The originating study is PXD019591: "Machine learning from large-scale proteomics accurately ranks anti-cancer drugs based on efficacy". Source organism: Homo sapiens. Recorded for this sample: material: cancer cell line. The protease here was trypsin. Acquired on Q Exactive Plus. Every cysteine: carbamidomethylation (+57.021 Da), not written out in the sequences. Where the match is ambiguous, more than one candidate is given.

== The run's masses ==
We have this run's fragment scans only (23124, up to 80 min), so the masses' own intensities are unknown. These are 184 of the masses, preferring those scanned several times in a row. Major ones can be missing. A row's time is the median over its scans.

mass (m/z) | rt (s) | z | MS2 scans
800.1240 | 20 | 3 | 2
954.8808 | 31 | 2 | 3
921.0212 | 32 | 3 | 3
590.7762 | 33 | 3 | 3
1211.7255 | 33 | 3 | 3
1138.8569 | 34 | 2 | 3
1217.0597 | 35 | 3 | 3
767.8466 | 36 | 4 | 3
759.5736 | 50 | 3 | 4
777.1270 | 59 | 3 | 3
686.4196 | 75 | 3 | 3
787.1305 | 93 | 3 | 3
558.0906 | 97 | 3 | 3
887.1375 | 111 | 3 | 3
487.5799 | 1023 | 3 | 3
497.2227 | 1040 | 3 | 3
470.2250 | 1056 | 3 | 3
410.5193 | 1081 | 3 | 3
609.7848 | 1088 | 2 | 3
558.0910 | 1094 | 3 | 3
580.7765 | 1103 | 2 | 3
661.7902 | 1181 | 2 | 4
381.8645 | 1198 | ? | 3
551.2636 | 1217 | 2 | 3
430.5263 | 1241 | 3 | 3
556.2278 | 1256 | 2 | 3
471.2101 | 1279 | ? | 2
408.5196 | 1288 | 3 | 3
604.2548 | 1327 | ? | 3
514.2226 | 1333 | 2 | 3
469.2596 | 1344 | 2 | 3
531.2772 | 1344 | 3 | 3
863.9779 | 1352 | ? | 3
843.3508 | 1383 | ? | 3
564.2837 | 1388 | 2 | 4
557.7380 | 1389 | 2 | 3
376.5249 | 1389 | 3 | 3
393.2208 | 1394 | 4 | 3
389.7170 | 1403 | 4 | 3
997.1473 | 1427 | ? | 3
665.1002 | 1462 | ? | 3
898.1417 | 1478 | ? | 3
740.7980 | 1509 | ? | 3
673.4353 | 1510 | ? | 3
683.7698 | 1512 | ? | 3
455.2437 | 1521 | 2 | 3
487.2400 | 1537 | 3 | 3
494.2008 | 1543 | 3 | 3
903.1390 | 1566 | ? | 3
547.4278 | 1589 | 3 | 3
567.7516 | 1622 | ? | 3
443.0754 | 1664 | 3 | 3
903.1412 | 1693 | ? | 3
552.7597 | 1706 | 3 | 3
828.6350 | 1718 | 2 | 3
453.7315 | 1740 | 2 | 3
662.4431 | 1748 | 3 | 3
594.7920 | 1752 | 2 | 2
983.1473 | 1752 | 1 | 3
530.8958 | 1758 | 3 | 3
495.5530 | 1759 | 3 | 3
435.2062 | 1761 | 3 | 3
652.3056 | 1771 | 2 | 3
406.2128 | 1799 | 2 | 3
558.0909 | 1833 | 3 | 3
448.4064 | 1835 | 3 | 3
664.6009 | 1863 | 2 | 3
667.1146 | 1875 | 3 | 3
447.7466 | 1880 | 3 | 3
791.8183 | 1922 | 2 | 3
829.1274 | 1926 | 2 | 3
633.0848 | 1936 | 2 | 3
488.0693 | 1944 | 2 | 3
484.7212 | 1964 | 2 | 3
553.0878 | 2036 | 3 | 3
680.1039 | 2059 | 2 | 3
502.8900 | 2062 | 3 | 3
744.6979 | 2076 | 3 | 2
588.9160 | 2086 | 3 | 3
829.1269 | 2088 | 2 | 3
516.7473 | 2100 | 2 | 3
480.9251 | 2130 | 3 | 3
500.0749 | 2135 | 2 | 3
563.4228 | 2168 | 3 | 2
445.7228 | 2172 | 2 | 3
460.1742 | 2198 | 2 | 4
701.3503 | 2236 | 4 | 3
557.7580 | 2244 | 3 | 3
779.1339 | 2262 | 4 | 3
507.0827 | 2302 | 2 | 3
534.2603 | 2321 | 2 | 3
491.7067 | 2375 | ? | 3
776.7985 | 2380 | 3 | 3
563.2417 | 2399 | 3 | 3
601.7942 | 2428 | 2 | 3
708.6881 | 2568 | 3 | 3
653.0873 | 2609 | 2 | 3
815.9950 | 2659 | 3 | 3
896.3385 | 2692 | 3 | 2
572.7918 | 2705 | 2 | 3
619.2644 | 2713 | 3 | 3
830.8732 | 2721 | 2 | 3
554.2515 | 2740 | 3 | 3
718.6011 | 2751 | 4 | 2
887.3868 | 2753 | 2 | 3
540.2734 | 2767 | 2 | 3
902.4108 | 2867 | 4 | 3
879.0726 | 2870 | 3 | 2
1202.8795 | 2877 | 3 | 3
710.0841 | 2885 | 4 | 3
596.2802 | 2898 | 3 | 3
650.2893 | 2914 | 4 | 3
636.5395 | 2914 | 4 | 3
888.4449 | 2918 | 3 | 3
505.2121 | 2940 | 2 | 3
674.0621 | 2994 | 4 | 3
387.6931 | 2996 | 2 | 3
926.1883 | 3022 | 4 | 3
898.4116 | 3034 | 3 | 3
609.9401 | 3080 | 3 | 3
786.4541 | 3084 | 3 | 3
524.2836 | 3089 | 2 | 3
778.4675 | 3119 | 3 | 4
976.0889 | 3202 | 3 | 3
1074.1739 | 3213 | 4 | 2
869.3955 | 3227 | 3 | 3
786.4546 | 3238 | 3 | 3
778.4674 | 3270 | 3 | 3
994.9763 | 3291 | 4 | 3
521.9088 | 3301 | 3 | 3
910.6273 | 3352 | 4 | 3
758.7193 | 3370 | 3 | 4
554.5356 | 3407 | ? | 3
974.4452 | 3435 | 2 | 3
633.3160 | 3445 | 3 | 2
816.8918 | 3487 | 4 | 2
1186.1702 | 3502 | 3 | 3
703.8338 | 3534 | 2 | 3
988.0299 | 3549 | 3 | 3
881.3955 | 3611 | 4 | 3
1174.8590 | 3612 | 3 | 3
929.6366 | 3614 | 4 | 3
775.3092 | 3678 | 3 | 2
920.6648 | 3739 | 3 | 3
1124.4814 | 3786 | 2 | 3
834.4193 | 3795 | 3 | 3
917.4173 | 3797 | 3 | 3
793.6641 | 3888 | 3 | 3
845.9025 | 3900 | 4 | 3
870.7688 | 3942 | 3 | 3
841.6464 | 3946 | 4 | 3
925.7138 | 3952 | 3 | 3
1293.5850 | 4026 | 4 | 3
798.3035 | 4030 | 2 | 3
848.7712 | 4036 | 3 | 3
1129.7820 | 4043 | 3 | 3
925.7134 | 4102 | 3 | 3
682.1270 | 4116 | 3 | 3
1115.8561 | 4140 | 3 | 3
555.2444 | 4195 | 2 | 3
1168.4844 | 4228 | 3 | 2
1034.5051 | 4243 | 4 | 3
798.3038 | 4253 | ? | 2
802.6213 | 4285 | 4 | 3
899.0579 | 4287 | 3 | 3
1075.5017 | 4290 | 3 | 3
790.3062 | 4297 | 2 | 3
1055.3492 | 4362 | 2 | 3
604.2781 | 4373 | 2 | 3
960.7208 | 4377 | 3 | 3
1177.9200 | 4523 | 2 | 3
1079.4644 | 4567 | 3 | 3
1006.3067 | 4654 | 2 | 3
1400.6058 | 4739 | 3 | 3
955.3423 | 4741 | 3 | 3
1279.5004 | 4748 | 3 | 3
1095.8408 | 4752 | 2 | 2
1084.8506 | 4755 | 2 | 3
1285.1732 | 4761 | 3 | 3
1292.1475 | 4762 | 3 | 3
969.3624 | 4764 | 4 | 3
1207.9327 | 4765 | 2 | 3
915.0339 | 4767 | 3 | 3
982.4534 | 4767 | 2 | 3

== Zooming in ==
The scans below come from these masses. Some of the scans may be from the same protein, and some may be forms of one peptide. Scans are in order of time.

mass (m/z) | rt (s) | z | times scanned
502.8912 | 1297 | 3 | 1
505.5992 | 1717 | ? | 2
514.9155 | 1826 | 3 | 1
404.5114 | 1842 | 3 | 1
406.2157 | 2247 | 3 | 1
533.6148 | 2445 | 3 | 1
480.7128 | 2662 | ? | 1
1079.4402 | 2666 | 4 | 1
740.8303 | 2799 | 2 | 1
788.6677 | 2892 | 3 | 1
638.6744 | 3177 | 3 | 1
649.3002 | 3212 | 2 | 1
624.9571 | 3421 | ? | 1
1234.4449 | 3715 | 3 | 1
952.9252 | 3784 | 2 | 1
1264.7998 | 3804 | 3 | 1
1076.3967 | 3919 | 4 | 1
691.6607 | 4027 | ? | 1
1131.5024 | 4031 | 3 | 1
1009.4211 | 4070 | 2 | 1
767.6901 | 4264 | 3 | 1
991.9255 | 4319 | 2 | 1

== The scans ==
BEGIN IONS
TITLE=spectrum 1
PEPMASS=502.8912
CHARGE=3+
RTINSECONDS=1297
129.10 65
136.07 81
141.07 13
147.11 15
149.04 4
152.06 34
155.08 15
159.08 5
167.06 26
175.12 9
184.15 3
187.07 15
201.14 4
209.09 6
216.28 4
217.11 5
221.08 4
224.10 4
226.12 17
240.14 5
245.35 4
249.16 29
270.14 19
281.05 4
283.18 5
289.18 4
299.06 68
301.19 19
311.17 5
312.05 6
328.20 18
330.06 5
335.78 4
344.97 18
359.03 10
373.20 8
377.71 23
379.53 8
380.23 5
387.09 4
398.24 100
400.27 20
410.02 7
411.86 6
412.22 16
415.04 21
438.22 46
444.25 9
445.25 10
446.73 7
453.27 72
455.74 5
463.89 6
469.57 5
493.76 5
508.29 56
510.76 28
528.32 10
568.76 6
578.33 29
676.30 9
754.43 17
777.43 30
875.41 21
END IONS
Peak assignments: a2 159.08 | y1 175.12 | b2 187.07 | y6(2+) 377.71 | y3 400.27 | y11(3+) 411.86 | y7-98(2+) 412.22 | y8-98(2+) 455.74 | y4 528.32 | y10(2+) 568.76 | y6 754.43
Candidates:
  ADSPGASS[+79.9663]PEQPKR: 80%
Protein: ETS-related transcription factor Elf-1 (ELF1, P32519), if the peptide is right

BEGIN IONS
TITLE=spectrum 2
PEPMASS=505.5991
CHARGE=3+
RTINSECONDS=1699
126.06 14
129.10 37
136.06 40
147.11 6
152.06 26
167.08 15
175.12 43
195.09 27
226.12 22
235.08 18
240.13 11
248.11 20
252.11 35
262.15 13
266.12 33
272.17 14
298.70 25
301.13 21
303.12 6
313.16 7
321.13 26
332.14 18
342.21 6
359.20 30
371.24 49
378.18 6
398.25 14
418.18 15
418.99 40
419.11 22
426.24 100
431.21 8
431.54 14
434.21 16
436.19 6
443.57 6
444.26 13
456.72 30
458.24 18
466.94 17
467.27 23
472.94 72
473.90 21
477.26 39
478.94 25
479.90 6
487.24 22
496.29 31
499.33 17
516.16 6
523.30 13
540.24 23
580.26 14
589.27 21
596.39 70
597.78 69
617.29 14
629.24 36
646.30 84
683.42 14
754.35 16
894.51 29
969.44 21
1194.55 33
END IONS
Peak assignments: y1 175.12 | b5-98(2+) 262.15 | y5(2+) 298.70 | b3-98 313.16 | y6(2+) 342.21 | y3 371.24 | b4-98 426.24 | p-98(3+) 472.94 | y9(2+) 496.29 | y4 499.33 | b5-98 523.30 | y5 596.39 | y6 683.42 | y8 894.51
Candidates:
  RSS[+79.9663]LPPNSPKPVR: 70%
  RS[+79.9663]SLPPNSPKPVR: 25%
The doubt is over which residue is modified.
Protein: C-myc promoter-binding protein (DENND4A, Q7Z401)

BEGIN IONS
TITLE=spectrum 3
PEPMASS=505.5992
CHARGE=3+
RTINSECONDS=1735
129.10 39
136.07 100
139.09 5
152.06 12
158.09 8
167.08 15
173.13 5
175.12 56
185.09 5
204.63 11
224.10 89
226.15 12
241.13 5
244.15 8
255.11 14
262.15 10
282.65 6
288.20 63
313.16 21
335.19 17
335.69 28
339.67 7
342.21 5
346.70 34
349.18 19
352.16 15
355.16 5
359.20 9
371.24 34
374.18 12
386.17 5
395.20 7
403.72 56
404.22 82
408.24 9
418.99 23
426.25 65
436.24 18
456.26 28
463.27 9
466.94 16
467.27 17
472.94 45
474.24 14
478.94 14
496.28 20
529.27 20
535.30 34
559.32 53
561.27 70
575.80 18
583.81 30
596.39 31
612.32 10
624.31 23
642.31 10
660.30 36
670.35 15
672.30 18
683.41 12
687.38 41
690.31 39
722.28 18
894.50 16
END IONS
Peak assignments: y1-17 158.09 | y1 175.12 | b5-98(2+) 262.15 | b3-98 313.16 | y6(2+) 342.21 | y3 371.24 | b4-98 426.25 | p-98(3+) 472.94 | y9(2+) 496.28 | y5 596.39 | y6 683.41 | y8 894.50
Candidates:
  RSS[+79.9663]LPPNSPKPVR: 70%
  RS[+79.9663]SLPPNSPKPVR: 30%
The doubt is over which residue is modified.
Protein: C-myc promoter-binding protein (DENND4A, Q7Z401)

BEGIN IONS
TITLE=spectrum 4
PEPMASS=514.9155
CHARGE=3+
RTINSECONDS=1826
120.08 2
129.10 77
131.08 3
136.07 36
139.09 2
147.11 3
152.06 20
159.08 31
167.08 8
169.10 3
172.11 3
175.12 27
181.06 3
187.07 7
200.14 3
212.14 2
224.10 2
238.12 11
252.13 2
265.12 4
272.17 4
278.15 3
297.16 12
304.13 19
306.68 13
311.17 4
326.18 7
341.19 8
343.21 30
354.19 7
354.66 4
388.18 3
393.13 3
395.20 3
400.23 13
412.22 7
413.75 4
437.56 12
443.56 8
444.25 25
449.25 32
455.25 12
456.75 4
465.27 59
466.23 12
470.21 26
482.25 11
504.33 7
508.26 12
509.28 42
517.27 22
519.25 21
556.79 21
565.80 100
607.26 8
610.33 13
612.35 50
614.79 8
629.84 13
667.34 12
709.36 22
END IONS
Peak assignments: a2 159.08 | internal PA 169.10 | y3(2+) 172.11 | y1 175.12 | b2 187.07 | internal AK 200.14 | b3-18 297.16 | y6(2+) 306.68 | y3-17 326.18 | y7-98(2+) 341.19 | y3 343.21 | b4 412.22 | y4 444.25 | y11-98(2+) 517.27 | y12-98(2+) 565.80 | b6 610.33 | y6 612.35 | y12(2+) 614.79 | y13-98(2+) 629.84 | b7 667.34
Candidates:
  DAKPPTGPS[+79.9663]PATPAR: 99%
Protein: P2Y purinoceptor 2 (P2RY2, P41231)

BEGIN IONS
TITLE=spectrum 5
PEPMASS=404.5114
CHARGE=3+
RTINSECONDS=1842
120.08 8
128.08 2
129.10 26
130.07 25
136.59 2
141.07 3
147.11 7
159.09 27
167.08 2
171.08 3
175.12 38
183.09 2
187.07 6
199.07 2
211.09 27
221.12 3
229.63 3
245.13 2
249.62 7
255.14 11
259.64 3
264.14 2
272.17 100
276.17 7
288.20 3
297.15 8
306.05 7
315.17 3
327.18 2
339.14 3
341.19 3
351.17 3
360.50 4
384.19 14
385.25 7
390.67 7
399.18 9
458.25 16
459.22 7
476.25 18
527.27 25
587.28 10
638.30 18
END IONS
Peak assignments: y2(2+) 136.59 | y1 175.12 | internal GE 187.07 | y3-17(2+) 221.12 | y3(2+) 229.63 | y2-17 255.14 | y4-98(2+) 264.14 | y2 272.17 | b3 315.17 | b4-18 384.19 | y3 458.25 | b5 459.22 | y4-98 527.27 | b6 587.28
Candidates:
  KGESGQS[+79.9663]WPR: 99%
Protein: Prostaglandin E synthase 3 (PTGES3, Q15185)

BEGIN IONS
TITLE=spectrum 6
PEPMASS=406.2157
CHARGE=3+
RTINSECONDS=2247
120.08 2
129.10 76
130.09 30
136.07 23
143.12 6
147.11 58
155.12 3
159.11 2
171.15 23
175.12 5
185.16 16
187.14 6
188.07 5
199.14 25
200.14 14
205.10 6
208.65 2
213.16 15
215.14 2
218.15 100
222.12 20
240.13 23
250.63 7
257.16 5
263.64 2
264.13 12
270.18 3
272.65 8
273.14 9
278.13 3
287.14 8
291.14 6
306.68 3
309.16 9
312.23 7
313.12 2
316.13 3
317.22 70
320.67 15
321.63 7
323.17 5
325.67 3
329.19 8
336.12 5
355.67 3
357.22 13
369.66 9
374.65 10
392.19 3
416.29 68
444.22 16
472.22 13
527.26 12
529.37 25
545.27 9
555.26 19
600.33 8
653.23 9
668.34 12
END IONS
Peak assignments: b2-18(2+) 120.08 | y1-18 129.10 | y1-17 130.09 | Imm-Y 136.07 | y1 147.11 | y3(2+) 159.11 | internal VV-28 171.15 | internal LV-28 185.16 | internal TL-28 187.14 | internal VV 199.14 | y4-17(2+) 200.14 | y4(2+) 208.65 | internal LV 213.16 | internal TL 215.14 | y2 218.15 | b2-17 240.13 | b2 257.16 | internal VVA 270.18 | internal LVV 312.23 | y3 317.22 | b5-17(2+) 336.12 | y4 416.29 | b9-17(2+) 527.26 | y5 529.37
Candidates:
  QKS[+79.9663]YTLVVAK: 45%
  QKSY[+79.9663]TLVVAK: 40%
  QKSYT[+79.9663]LVVAK: 10%
The doubt is over which residue is modified.
Protein: Band 4.1-like protein 2 (EPB41L2, O43491)

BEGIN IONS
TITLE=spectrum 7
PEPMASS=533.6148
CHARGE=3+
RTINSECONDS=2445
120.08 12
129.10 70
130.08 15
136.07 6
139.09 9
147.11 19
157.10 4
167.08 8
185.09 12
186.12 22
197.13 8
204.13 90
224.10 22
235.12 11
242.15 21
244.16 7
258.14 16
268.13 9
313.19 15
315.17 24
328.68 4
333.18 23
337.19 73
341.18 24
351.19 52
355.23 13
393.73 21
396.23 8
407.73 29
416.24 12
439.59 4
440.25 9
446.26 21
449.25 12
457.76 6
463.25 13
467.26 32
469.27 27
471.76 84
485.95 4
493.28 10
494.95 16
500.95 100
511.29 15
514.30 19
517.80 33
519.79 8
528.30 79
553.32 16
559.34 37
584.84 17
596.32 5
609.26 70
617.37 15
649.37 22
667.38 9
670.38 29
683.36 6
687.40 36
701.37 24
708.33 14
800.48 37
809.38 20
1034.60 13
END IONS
Peak assignments: y1-18 129.10 | y1-17 130.08 | y1 147.11 | b2-98 167.08 | y2-18 186.12 | y2 204.13 | internal PH 235.12 | internal LQ 242.15 | b3-98 268.13 | y3-18 315.17 | y3 333.18 | b7-98(2+) 351.19 | internal LQL 355.23 | b4-98 396.23 | b8-98(2+) 407.73 | y4 446.26 | b5-98 467.26 | y8(2+) 469.27 | b9-98(2+) 471.76 | p-98(3+) 500.95 | y9(2+) 517.80 | b10-98(2+) 528.30 | y10(2+) 553.32 | y5 559.34 | b11-98(2+) 584.84 | y11(2+) 617.37 | b12-98(2+) 649.37 | y6-17 670.38 | y6 687.40 | b7-98 701.37 | y7 800.48 | y9 1034.60
Candidates:
  S[+79.9663]PTKAPHLQLIEGK: 90%
  SPT[+79.9663]KAPHLQLIEGK: 10%
The doubt is over which residue is modified.
Protein: Band 4.1-like protein 2 (EPB41L2, O43491)

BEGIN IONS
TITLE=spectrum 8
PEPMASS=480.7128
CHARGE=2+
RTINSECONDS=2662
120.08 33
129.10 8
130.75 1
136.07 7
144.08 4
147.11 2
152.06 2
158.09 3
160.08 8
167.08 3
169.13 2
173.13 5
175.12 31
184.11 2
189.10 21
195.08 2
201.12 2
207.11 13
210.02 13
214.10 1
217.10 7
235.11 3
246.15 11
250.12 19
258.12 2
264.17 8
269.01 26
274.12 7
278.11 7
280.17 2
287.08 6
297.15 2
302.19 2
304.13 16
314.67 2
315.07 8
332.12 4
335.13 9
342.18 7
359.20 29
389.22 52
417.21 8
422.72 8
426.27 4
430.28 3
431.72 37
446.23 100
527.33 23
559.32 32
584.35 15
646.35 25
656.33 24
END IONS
Peak assignments: Imm-F 120.08 | y1-17 158.09 | internal SI-28 173.13 | y1 175.12 | internal SI 201.12 | internal FS-28 207.11 | b2-98 217.10 | internal FS 235.11 | y5(2+) 280.17 | a2 287.08 | b3-98 304.13 | y6-18(2+) 314.67 | b2 315.07 | y3-17 342.18 | y3 359.20 | b4-98 417.21 | p-98(2+) 431.72 | y4 446.23 | y5 559.32 | y6 646.35
Candidates:
  S[+79.9663]FSISPSR: 99%
Protein: Protein SON (SON, P18583)

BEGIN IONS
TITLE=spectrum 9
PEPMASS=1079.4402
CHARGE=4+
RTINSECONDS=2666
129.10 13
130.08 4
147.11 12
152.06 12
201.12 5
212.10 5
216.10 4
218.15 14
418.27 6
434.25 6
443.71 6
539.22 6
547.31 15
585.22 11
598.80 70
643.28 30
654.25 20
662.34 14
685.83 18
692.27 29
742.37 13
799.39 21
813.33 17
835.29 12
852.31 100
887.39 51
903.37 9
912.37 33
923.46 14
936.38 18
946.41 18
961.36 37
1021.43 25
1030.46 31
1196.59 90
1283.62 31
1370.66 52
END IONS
Peak assignments: y1-18 129.10 | y1-17 130.08 | y1 147.11 | y2-17 201.12 | internal PN 212.10 | b2 216.10 | y2 218.15 | y4 418.27 | y8(2+) 443.71 | b5 539.22 | y5 547.31 | y11(2+) 598.80 | b6 654.25 | y6 662.34 | y13(2+) 685.83 | b12-98(2+) 692.27 | y14(2+) 742.37 | y7 799.39 | b8-98 852.31 | b17-98(2+) 912.37 | b17(2+) 961.36 | y11 1196.59 | y12 1283.62 | y13 1370.66
Candidates:
  NTADHDES[+79.9663]PPRT[+79.9663]PTGNAPSSES[+79.9663]DIDISSPNVSHDESIAK: 35%
  NTADHDES[+79.9663]PPRT[+79.9663]PTGNAPSS[+79.9663]ESDIDISSPNVSHDESIAK: 35%
  NTADHDES[+79.9663]PPRT[+79.9663]PTGNAPS[+79.9663]SESDIDISSPNVSHDESIAK: 15%
The doubt is over which residue is modified.
Protein: Histone acetyltransferase KAT7 (KAT7, O95251)

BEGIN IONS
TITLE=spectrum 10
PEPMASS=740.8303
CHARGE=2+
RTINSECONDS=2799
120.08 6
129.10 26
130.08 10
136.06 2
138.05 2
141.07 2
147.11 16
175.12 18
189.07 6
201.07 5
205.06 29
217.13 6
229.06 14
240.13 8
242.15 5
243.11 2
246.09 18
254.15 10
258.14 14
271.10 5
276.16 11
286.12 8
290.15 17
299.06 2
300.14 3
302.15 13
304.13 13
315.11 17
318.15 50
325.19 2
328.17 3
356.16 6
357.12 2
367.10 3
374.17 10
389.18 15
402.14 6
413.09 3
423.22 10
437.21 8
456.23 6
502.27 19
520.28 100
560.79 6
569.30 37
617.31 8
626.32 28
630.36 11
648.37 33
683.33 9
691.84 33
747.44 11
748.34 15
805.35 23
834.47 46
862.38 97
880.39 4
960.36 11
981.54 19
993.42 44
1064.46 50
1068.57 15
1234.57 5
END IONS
Peak assignments: Imm-F 120.08 | y1-18 129.10 | y1-17 130.08 | y1 147.11 | b2-17 229.06 | b2 246.09 | y2-18 258.14 | y2 276.16 | b3-98 315.11 | internal PFE-18 356.16 | internal PFE 374.17 | b4-98 402.14 | b3 413.09 | y3 423.22 | y4-18 502.27 | y4 520.28 | y10-98(2+) 569.30 | y11-98(2+) 626.32 | y5-18 630.36 | y5 648.37 | p-98(2+) 691.84 | y6 747.44 | y7 834.47 | y8 981.54 | y9 1068.57
Candidates:
  MNS[+79.9663]SFSVKPFEK: 99%
Protein: C-myc promoter-binding protein (DENND4A, Q7Z401)

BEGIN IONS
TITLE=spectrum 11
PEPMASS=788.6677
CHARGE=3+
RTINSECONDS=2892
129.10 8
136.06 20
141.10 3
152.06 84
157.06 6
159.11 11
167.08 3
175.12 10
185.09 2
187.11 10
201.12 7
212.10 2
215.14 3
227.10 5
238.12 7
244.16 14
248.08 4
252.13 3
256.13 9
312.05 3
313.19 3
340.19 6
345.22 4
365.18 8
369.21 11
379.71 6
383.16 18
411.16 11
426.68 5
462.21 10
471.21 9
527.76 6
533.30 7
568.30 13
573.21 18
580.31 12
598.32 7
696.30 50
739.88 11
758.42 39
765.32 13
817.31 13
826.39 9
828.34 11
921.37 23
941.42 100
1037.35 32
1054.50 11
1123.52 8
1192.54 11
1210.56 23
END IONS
Peak assignments: y1-18 129.10 | internal SV-28 159.11 | internal SP-18 167.08 | internal SP 185.09 | internal SV 187.11 | internal LS 201.12 | internal PAS-18 238.12 | y2 244.16 | internal PAS 256.13 | y3-98 313.19 | b4 369.21 | y7-98(2+) 383.16 | y3 411.16 | y8-98(2+) 426.68 | internal PSGSED 573.21 | y6-98 598.32 | y6 696.30 | y7-98 765.32 | b9 826.39 | b10 941.42 | y9 1037.35 | b11 1054.50 | b12-18 1123.52 | b13-18 1210.56
Candidates:
  LPASPSGSEDLSSVSSS[+79.9663]PTSS[+79.9663]PK: 85%
Protein: KAT8 regulatory NSL complex subunit 3 (KANSL3, Q9P2N6)

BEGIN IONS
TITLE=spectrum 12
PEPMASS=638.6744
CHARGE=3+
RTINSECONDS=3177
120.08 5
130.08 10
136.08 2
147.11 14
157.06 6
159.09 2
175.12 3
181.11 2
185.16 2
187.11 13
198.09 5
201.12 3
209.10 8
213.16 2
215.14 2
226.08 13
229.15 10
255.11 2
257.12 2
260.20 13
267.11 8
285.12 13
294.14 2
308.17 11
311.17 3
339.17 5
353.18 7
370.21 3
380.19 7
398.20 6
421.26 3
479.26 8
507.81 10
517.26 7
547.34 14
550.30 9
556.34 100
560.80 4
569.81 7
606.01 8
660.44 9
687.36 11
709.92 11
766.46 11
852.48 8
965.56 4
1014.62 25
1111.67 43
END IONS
Peak assignments: y1-17 130.08 | y1 147.11 | b2-98 157.06 | internal AH-28 181.11 | internal LV-28 185.16 | internal SV 187.11 | internal TV 201.12 | internal AH 209.10 | internal LV 213.16 | y4-17(2+) 215.14 | y2 260.20 | b3-98 285.12 | internal VAH 308.17 | b7-98(2+) 353.18 | b4-98 398.20 | internal LVAH 421.26 | y10(2+) 507.81 | y5 547.34 | y11(2+) 556.34 | p-98(3+) 606.01 | y14(2+) 709.92 | y15(2+) 766.46 | y10 1014.62 | y11 1111.67
Candidates:
  SS[+79.9663]QLVAHPPGTVITSVIK: 60%
  S[+79.9663]SQLVAHPPGTVITSVIK: 40%
The doubt is over which residue is modified.
Protein: ETS-related transcription factor Elf-1 (ELF1, P32519)

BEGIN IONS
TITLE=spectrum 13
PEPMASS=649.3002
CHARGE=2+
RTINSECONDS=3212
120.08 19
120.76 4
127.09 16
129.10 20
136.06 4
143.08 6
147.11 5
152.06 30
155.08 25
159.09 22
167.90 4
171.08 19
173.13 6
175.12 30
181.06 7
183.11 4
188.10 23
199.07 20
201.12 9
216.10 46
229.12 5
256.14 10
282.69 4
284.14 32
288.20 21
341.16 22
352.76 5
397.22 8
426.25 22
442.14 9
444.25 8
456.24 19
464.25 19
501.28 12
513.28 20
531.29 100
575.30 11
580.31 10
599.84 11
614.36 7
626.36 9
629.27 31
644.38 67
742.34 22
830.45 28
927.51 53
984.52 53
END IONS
Peak assignments: internal GP-28 127.09 | internal GP 155.08 | Imm-W 159.09 | internal LS-28 173.13 | y1 175.12 | internal LS-18 183.11 | a2 188.10 | b2-17 199.07 | internal LS 201.12 | b2 216.10 | internal PW-28 256.14 | internal PW 284.14 | y2 288.20 | internal GPW 341.16 | internal PWL 397.22 | y4-98 444.25 | y8-98(2+) 464.25 | y5-98 531.29 | y5 629.27 | y6-98 644.38 | y6 742.34 | y7-98 830.45 | y8-98 927.51 | y9-98 984.52
Candidates:
  NTGPWLSSS[+79.9663]LR: 65%
  NTGPWLSS[+79.9663]SLR: 30%
The doubt is over which residue is modified.
Protein: E3 ubiquitin-protein ligase MARCHF7 (MARCHF7, Q9H992)

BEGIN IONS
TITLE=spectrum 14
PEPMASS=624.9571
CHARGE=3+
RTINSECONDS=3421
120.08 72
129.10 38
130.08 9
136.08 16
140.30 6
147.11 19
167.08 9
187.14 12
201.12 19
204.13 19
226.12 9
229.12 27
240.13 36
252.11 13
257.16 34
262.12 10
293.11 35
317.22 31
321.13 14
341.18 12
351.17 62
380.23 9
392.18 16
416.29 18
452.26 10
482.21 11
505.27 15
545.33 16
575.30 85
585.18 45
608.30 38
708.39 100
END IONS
Peak assignments: Imm-F 120.08 | y1-18 129.10 | y1-17 130.08 | Imm-Y 136.08 | y1 147.11 | y2 204.13 | b2 252.11 | internal FN 262.12 | internal YE 293.11 | y3 317.22 | b3-98 321.13 | internal YEV 392.18 | y4 416.29 | internal IYEV 505.27 | y5 545.33 | b5-18 585.18 | y6 708.39
Candidates:
  NHS[+79.9663]PSFNSTIYEVIGK: 90%
Protein: Natural killer cell receptor 2B4 (CD244, Q9BZW8)

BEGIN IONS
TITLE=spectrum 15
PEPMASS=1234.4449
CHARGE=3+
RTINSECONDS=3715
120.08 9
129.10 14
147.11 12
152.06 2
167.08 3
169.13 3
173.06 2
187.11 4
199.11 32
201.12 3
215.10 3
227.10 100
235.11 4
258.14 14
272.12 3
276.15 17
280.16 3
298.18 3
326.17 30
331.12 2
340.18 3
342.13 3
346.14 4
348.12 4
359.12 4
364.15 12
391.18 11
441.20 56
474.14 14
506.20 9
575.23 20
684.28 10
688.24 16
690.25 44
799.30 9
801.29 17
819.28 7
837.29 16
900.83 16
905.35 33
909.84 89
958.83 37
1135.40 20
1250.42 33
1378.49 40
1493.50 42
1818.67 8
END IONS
Peak assignments: Imm-F 120.08 | y1-18 129.10 | y1 147.11 | internal GD 173.06 | internal DV-28 187.11 | internal PE-28 199.11 | internal DV 215.10 | internal PE 227.10 | b2 235.11 | y2-18 258.14 | internal VDG 272.12 | y2 276.15 | internal DLP 326.17 | internal DSQ 331.12 | internal LPE 340.18 | b3-18 346.14 | internal SEM 348.12 | internal GGDE 359.12 | b3 364.15 | y3 391.18 | internal PEVD 441.20 | y4 506.20 | y5-98 575.23 | y6-98 690.25 | b7-17 837.29 | y8-98 905.35 | y17-98(2+) 909.84 | y17(2+) 958.83 | y10-98 1135.40 | y11-98 1250.42 | y13-98 1378.49 | y14-98 1493.50 | y17-98 1818.67
Candidates:
  FSEMMNNMGGDEDVDLPEVDGADDDSQDS[+79.9663]DDEK: 90%
Protein: Prostaglandin E synthase 3 (PTGES3, Q15185)

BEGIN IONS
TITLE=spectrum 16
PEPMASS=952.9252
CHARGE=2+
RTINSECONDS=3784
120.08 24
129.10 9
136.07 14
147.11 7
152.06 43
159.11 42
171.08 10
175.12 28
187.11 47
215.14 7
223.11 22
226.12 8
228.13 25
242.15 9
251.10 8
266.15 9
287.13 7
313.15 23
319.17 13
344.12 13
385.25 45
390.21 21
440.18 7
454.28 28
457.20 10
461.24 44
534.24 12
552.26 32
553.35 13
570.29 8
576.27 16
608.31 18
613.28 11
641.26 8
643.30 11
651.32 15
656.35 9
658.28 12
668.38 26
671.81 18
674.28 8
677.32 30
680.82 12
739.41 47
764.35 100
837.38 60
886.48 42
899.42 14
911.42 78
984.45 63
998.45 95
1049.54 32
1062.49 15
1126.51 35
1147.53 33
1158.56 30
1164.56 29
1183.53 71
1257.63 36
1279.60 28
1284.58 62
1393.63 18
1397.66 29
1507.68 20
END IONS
Peak assignments: Imm-F 120.08 | a2 159.11 | y1 175.12 | b2 187.11 | internal LN 228.13 | y3 385.25 | y4-98 454.28 | internal LNND 457.20 | y4-18 534.24 | y4 552.26 | y5-98 553.35 | b6 643.30 | y5 651.32 | y6-98 668.38 | y7-98 739.41 | y7 837.38 | y8-98 886.48 | y8 984.45 | y9-98 1049.54 | y9 1147.53 | y10-98 1164.56 | y11-98 1279.60 | y12-98 1393.63 | y13-98 1507.68
Candidates:
  SVLNNDDYFADVS[+79.9663]PLR: 99%
Protein: Lysine-rich nucleolar protein 1 (KNOP1, Q1ED39)

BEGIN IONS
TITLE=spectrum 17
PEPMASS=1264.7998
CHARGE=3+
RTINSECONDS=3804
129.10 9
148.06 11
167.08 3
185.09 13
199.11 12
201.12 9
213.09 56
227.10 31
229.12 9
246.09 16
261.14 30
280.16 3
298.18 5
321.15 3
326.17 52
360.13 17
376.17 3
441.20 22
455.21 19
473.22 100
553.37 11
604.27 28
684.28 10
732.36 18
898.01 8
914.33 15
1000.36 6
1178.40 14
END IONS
Peak assignments: y1 148.06 | internal PD-28 185.09 | internal PE-28 199.11 | internal DL-28 201.12 | internal PD 213.09 | internal PE 227.10 | internal DL 229.12 | b2 246.09 | y2 261.14 | internal DLP 326.17 | b3 360.13 | y3 376.17 | internal PEVD 441.20 | y4-18 455.21 | y4 473.22 | y5 604.27 | y6 732.36 | b11 1178.40
Candidates:
  MNNMGGDEDVDLPEVDGADDDSQDS[+79.9663]DDEKMPDLE: 50%
  MNNMGGDEDVDLPEVDGADDDS[+79.9663]QDSDDEKMPDLE: 35%
The doubt is over which residue is modified.
Protein: Prostaglandin E synthase 3 (PTGES3, Q15185)

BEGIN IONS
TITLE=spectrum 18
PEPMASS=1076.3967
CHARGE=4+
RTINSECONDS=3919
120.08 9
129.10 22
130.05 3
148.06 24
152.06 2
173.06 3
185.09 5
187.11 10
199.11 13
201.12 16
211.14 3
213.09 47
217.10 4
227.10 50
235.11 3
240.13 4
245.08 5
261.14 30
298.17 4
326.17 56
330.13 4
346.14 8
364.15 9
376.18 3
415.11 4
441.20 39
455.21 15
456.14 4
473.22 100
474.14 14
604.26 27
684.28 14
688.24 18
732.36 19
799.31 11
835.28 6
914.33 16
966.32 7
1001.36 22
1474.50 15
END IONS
Peak assignments: Imm-F 120.08 | y1-18 130.05 | y1 148.06 | internal GD 173.06 | internal PD-28 185.09 | internal PE-28 199.11 | internal LP 211.14 | internal PD 213.09 | b2-18 217.10 | internal PE 227.10 | b2 235.11 | internal DE 245.08 | y2 261.14 | internal DLP 326.17 | internal DVD 330.13 | b3-18 346.14 | b3 364.15 | internal PEVD 441.20 | y4-18 455.21 | y4 473.22 | y5 604.26 | y6 732.36 | b8 1001.36 | b13 1474.50
Candidates:
  FSEMMNNM[+15.9949]GGDEDVDLPEVDGADDDS[+79.9663]QDSDDEKMPDLE: 20%
  FSEM[+15.9949]MNNMGGDEDVDLPEVDGADDDSQDS[+79.9663]DDEKMPDLE: 15%
  FSEMM[+15.9949]NNMGGDEDVDLPEVDGADDDS[+79.9663]QDSDDEKMPDLE: 15%
  FSEM[+15.9949]MNNMGGDEDVDLPEVDGADDDS[+79.9663]QDSDDEKMPDLE: 10%
The doubt is over which residue is modified.
Protein: Prostaglandin E synthase 3 (PTGES3, Q15185), if the peptide is right

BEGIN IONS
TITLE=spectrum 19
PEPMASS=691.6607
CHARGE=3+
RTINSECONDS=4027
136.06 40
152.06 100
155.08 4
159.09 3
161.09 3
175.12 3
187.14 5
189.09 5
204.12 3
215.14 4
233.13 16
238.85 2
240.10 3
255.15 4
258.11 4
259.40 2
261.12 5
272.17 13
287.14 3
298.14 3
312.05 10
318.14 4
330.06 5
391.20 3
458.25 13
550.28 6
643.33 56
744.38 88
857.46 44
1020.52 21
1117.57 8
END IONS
Peak assignments: internal GP 155.08 | Imm-W 159.09 | a2 161.09 | y1 175.12 | internal TI-28 187.14 | b2 189.09 | internal TI 215.14 | internal PY-28 233.13 | y2-17 255.15 | b3-98 258.11 | internal PY 261.12 | y2 272.17 | internal TGQ 287.14 | internal GPY 318.14 | y3 458.25 | y9-18(2+) 550.28 | y5 643.33 | y6 744.38 | y7 857.46 | y8 1020.52 | y9 1117.57
Candidates:
  TSS[+79.9663]LDTITGPYLTGQWPR: 40%
  TSSLDTIT[+79.9663]GPYLTGQWPR: 30%
  TSSLDT[+79.9663]ITGPYLTGQWPR: 25%
The doubt is over which residue is modified.
Protein: Glucocorticoid-induced transcript 1 protein (GLCCI1, Q86VQ1)

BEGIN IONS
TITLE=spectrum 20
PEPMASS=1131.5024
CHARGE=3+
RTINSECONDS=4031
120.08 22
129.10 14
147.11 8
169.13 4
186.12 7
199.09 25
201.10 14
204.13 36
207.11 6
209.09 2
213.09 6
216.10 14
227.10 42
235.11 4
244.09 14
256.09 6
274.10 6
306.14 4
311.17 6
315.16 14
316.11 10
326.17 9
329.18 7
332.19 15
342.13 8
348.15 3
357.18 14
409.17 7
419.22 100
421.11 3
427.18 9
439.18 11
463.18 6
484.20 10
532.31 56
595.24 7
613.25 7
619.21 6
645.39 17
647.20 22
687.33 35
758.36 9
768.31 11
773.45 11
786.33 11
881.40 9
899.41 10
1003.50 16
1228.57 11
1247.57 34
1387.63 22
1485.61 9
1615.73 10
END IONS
Peak assignments: Imm-F 120.08 | y1-18 129.10 | y1 147.11 | y2-18 186.12 | y2 204.13 | internal SF-28 207.11 | a2 216.10 | internal SF 235.11 | b2 244.09 | internal SEG-18 256.09 | internal SEG 274.10 | internal SFA 306.14 | y3-17 315.16 | internal AED 316.11 | a3 329.18 | y3 332.19 | internal FAE 348.15 | b3 357.18 | y4 419.22 | b4-17 427.18 | internal FAED 463.18 | y5 532.31 | b6-17 613.25 | y6 645.39 | y7 773.45 | b8-18 786.33 | b9-18 899.41 | y9 1003.50 | b12-17 1228.57 | y11 1247.57 | y13-98 1387.63 | y13 1485.61 | y15-98 1615.73
Candidates:
  QDLSEGSSISQLSFAEDIS[+79.9663]ADEDDQILSQGK: 90%
Protein: Ribosomal RNA processing protein 1 homolog B (RRP1B, Q14684)

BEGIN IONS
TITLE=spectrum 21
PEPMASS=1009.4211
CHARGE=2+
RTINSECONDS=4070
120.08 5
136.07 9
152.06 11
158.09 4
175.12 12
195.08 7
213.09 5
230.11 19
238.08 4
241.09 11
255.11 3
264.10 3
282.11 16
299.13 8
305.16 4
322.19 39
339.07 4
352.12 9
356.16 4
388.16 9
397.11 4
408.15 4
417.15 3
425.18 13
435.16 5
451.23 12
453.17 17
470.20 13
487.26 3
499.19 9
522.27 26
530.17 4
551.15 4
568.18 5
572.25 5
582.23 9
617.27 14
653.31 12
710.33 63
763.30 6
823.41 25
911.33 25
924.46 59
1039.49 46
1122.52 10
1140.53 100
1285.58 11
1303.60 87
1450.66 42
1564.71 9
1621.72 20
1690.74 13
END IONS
Peak assignments: Imm-F 120.08 | y1-17 158.09 | y1 175.12 | b2-17 213.09 | b2 230.11 | b3-98 299.13 | y2-17 305.16 | y2 322.19 | internal S[+79.9663]GN 339.07 | b4-98 356.16 | b3 397.11 | y3 451.23 | b5-98 470.20 | y4 522.27 | b5-17 551.15 | b5 568.18 | b6-98 617.27 | y5 653.31 | y6 710.33 | y7 823.41 | y8 924.46 | y9 1039.49 | y10-18 1122.52 | y10 1140.53 | y11-18 1285.58 | y11 1303.60 | y12 1450.66 | y13 1564.71 | y14 1621.72 | y15-98 1690.74
Candidates:
  TQS[+79.9663]GNFYTDTLGMAEFR: 99%
Protein: Liprin-beta-2 (PPFIBP2, Q8ND30)

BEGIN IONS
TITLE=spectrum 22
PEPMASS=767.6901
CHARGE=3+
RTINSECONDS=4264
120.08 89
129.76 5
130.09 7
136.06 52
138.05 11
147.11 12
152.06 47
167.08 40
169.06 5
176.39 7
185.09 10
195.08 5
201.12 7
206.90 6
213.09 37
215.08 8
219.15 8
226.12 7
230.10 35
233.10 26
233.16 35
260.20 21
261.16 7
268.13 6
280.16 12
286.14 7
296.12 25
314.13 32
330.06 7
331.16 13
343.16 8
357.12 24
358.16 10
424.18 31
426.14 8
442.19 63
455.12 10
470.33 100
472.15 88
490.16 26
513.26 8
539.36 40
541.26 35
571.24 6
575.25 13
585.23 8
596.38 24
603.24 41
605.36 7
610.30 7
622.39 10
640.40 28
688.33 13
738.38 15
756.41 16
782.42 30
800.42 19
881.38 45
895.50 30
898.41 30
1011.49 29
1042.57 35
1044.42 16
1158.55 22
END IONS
Peak assignments: Imm-F 120.08 | y1-17 130.09 | y1 147.11 | internal PD-28 185.09 | internal PD 213.09 | a2 233.10 | internal FI-28 233.16 | y2 260.20 | internal FI 261.16 | internal PDT-18 296.12 | internal PDT 314.13 | internal NDL 343.16 | b3-18 357.12 | internal PDTQ 442.19 | y4 470.33 | b4-18 472.15 | b4 490.16 | y5-98 539.36 | internal PDTQV 541.26 | b5-18 585.23 | b5 603.24 | y6-98 640.40 | internal PDTQVF 688.33 | y6 738.38 | y7-98 800.42 | y7-17 881.38 | y7 898.41 | y8 1011.49 | b9 1044.42 | y9 1158.55
Candidates:
  EMNDLPDTQVFICTS[+79.9663]PLLK: 98%
Protein: 5'(3')-deoxyribonucleotidase, cytosolic type (NT5C, Q8TCD5)

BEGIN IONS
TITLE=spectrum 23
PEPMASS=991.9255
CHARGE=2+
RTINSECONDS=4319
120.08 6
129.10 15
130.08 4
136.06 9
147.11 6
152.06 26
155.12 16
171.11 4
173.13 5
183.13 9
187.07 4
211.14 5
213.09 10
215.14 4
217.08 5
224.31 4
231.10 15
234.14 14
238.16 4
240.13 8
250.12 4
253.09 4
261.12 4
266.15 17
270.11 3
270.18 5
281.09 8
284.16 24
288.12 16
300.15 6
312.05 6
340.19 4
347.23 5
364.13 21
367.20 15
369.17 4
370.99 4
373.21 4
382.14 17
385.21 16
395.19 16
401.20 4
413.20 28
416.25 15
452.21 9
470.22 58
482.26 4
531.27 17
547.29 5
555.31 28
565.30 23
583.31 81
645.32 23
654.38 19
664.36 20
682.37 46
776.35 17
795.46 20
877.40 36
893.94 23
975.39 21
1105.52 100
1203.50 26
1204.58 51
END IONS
Peak assignments: y1-18 129.10 | y1-17 130.08 | y1 147.11 | internal GL 171.11 | internal EG 187.07 | internal TE-18 213.09 | internal LT 215.14 | internal DT 217.08 | internal TE 231.10 | y2 234.14 | a2 253.09 | internal TEG-18 270.11 | internal GLV 270.18 | b2 281.09 | b3-98 284.16 | internal TEG 288.12 | internal EGL 300.15 | y3 347.23 | b3-18 364.13 | b3 382.14 | internal LTEG 401.20 | b4-98 413.20 | y4-98 416.25 | b5-98 470.22 | y5-98 531.27 | b6-98 583.31 | y6-98 645.32 | b7-98 682.37 | y7-98 776.35 | b8-98 795.46 | y8-98 877.40 | y8 975.39 | y10-98 1105.52 | y10 1203.50 | y11-98 1204.58
Candidates:
  S[+79.9663]LTEGLVLDTMNDS[+79.9663]LSK: 98%
Protein: Forkhead box protein M1 (FOXM1, Q08050)

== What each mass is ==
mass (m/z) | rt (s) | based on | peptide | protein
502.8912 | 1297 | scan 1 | ADSPGASS[+79.9663]PEQPKR (uncertain) | ELF1, if the peptide is right
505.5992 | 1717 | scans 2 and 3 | RSS[+79.9663]LPPNSPKPVR (site uncertain) | DENND4A
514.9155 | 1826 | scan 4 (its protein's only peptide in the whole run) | DAKPPTGPS[+79.9663]PATPAR | P2RY2 (rests on one peptide)
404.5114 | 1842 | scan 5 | KGESGQS[+79.9663]WPR | PTGES3
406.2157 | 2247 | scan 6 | QKS[+79.9663]YTLVVAK (site uncertain) | EPB41L2
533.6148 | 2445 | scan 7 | S[+79.9663]PTKAPHLQLIEGK (site uncertain) | EPB41L2
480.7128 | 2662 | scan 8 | S[+79.9663]FSISPSR | SON
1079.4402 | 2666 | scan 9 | NTADHDES[+79.9663]PPRT[+79.9663]PTGNAPSSES[+79.9663]DIDISSPNVSHDESIAK (site uncertain) | KAT7
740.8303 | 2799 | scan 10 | MNS[+79.9663]SFSVKPFEK | DENND4A
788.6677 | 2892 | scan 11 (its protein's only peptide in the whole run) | LPASPSGSEDLSSVSSS[+79.9663]PTSS[+79.9663]PK | KANSL3 (rests on one peptide)
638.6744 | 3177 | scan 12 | SS[+79.9663]QLVAHPPGTVITSVIK (site uncertain) | ELF1
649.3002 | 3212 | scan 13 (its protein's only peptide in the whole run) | NTGPWLSSS[+79.9663]LR (site uncertain) | MARCHF7 (rests on one peptide)
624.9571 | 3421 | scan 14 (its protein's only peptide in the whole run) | NHS[+79.9663]PSFNSTIYEVIGK | CD244 (rests on one peptide)
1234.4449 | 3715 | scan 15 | FSEMMNNMGGDEDVDLPEVDGADDDSQDS[+79.9663]DDEK | PTGES3
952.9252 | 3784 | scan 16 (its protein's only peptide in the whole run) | SVLNNDDYFADVS[+79.9663]PLR | KNOP1 (rests on one peptide)
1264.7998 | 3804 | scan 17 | MNNMGGDEDVDLPEVDGADDDSQDS[+79.9663]DDEKMPDLE (site uncertain) | PTGES3
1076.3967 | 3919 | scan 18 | FSEMMNNM[+15.9949]GGDEDVDLPEVDGADDDS[+79.9663]QDSDDEKMPDLE (only a guess) | PTGES3, if the peptide is right
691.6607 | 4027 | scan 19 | TSS[+79.9663]LDTITGPYLTGQWPR (site uncertain) | GLCCI1
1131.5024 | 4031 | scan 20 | QDLSEGSSISQLSFAEDIS[+79.9663]ADEDDQILSQGK | RRP1B
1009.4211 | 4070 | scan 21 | TQS[+79.9663]GNFYTDTLGMAEFR | PPFIBP2
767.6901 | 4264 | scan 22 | EMNDLPDTQVFICTS[+79.9663]PLLK | NT5C
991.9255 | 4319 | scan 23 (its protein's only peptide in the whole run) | S[+79.9663]LTEGLVLDTMNDS[+79.9663]LSK | FOXM1 (rests on one peptide)

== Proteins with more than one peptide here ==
- Scans 2, 3 and 10: 2 peptides of C-myc promoter-binding protein (DENND4A, Q7Z401). These scans cover residues 1149-1160 and 1249-1261 of its 1863 residues.
- Scans 5, 15 and 17: 3 peptides of Prostaglandin E synthase 3 (PTGES3, Q15185). These scans cover residues 79-88 and 123-160 of its 160 residues. Scan 18 may belong here too.
- Scans 6 and 7: 2 peptides of Band 4.1-like protein 2 (EPB41L2, O43491). These scans cover residues 85-94 and 598-611 of its 1005 residues.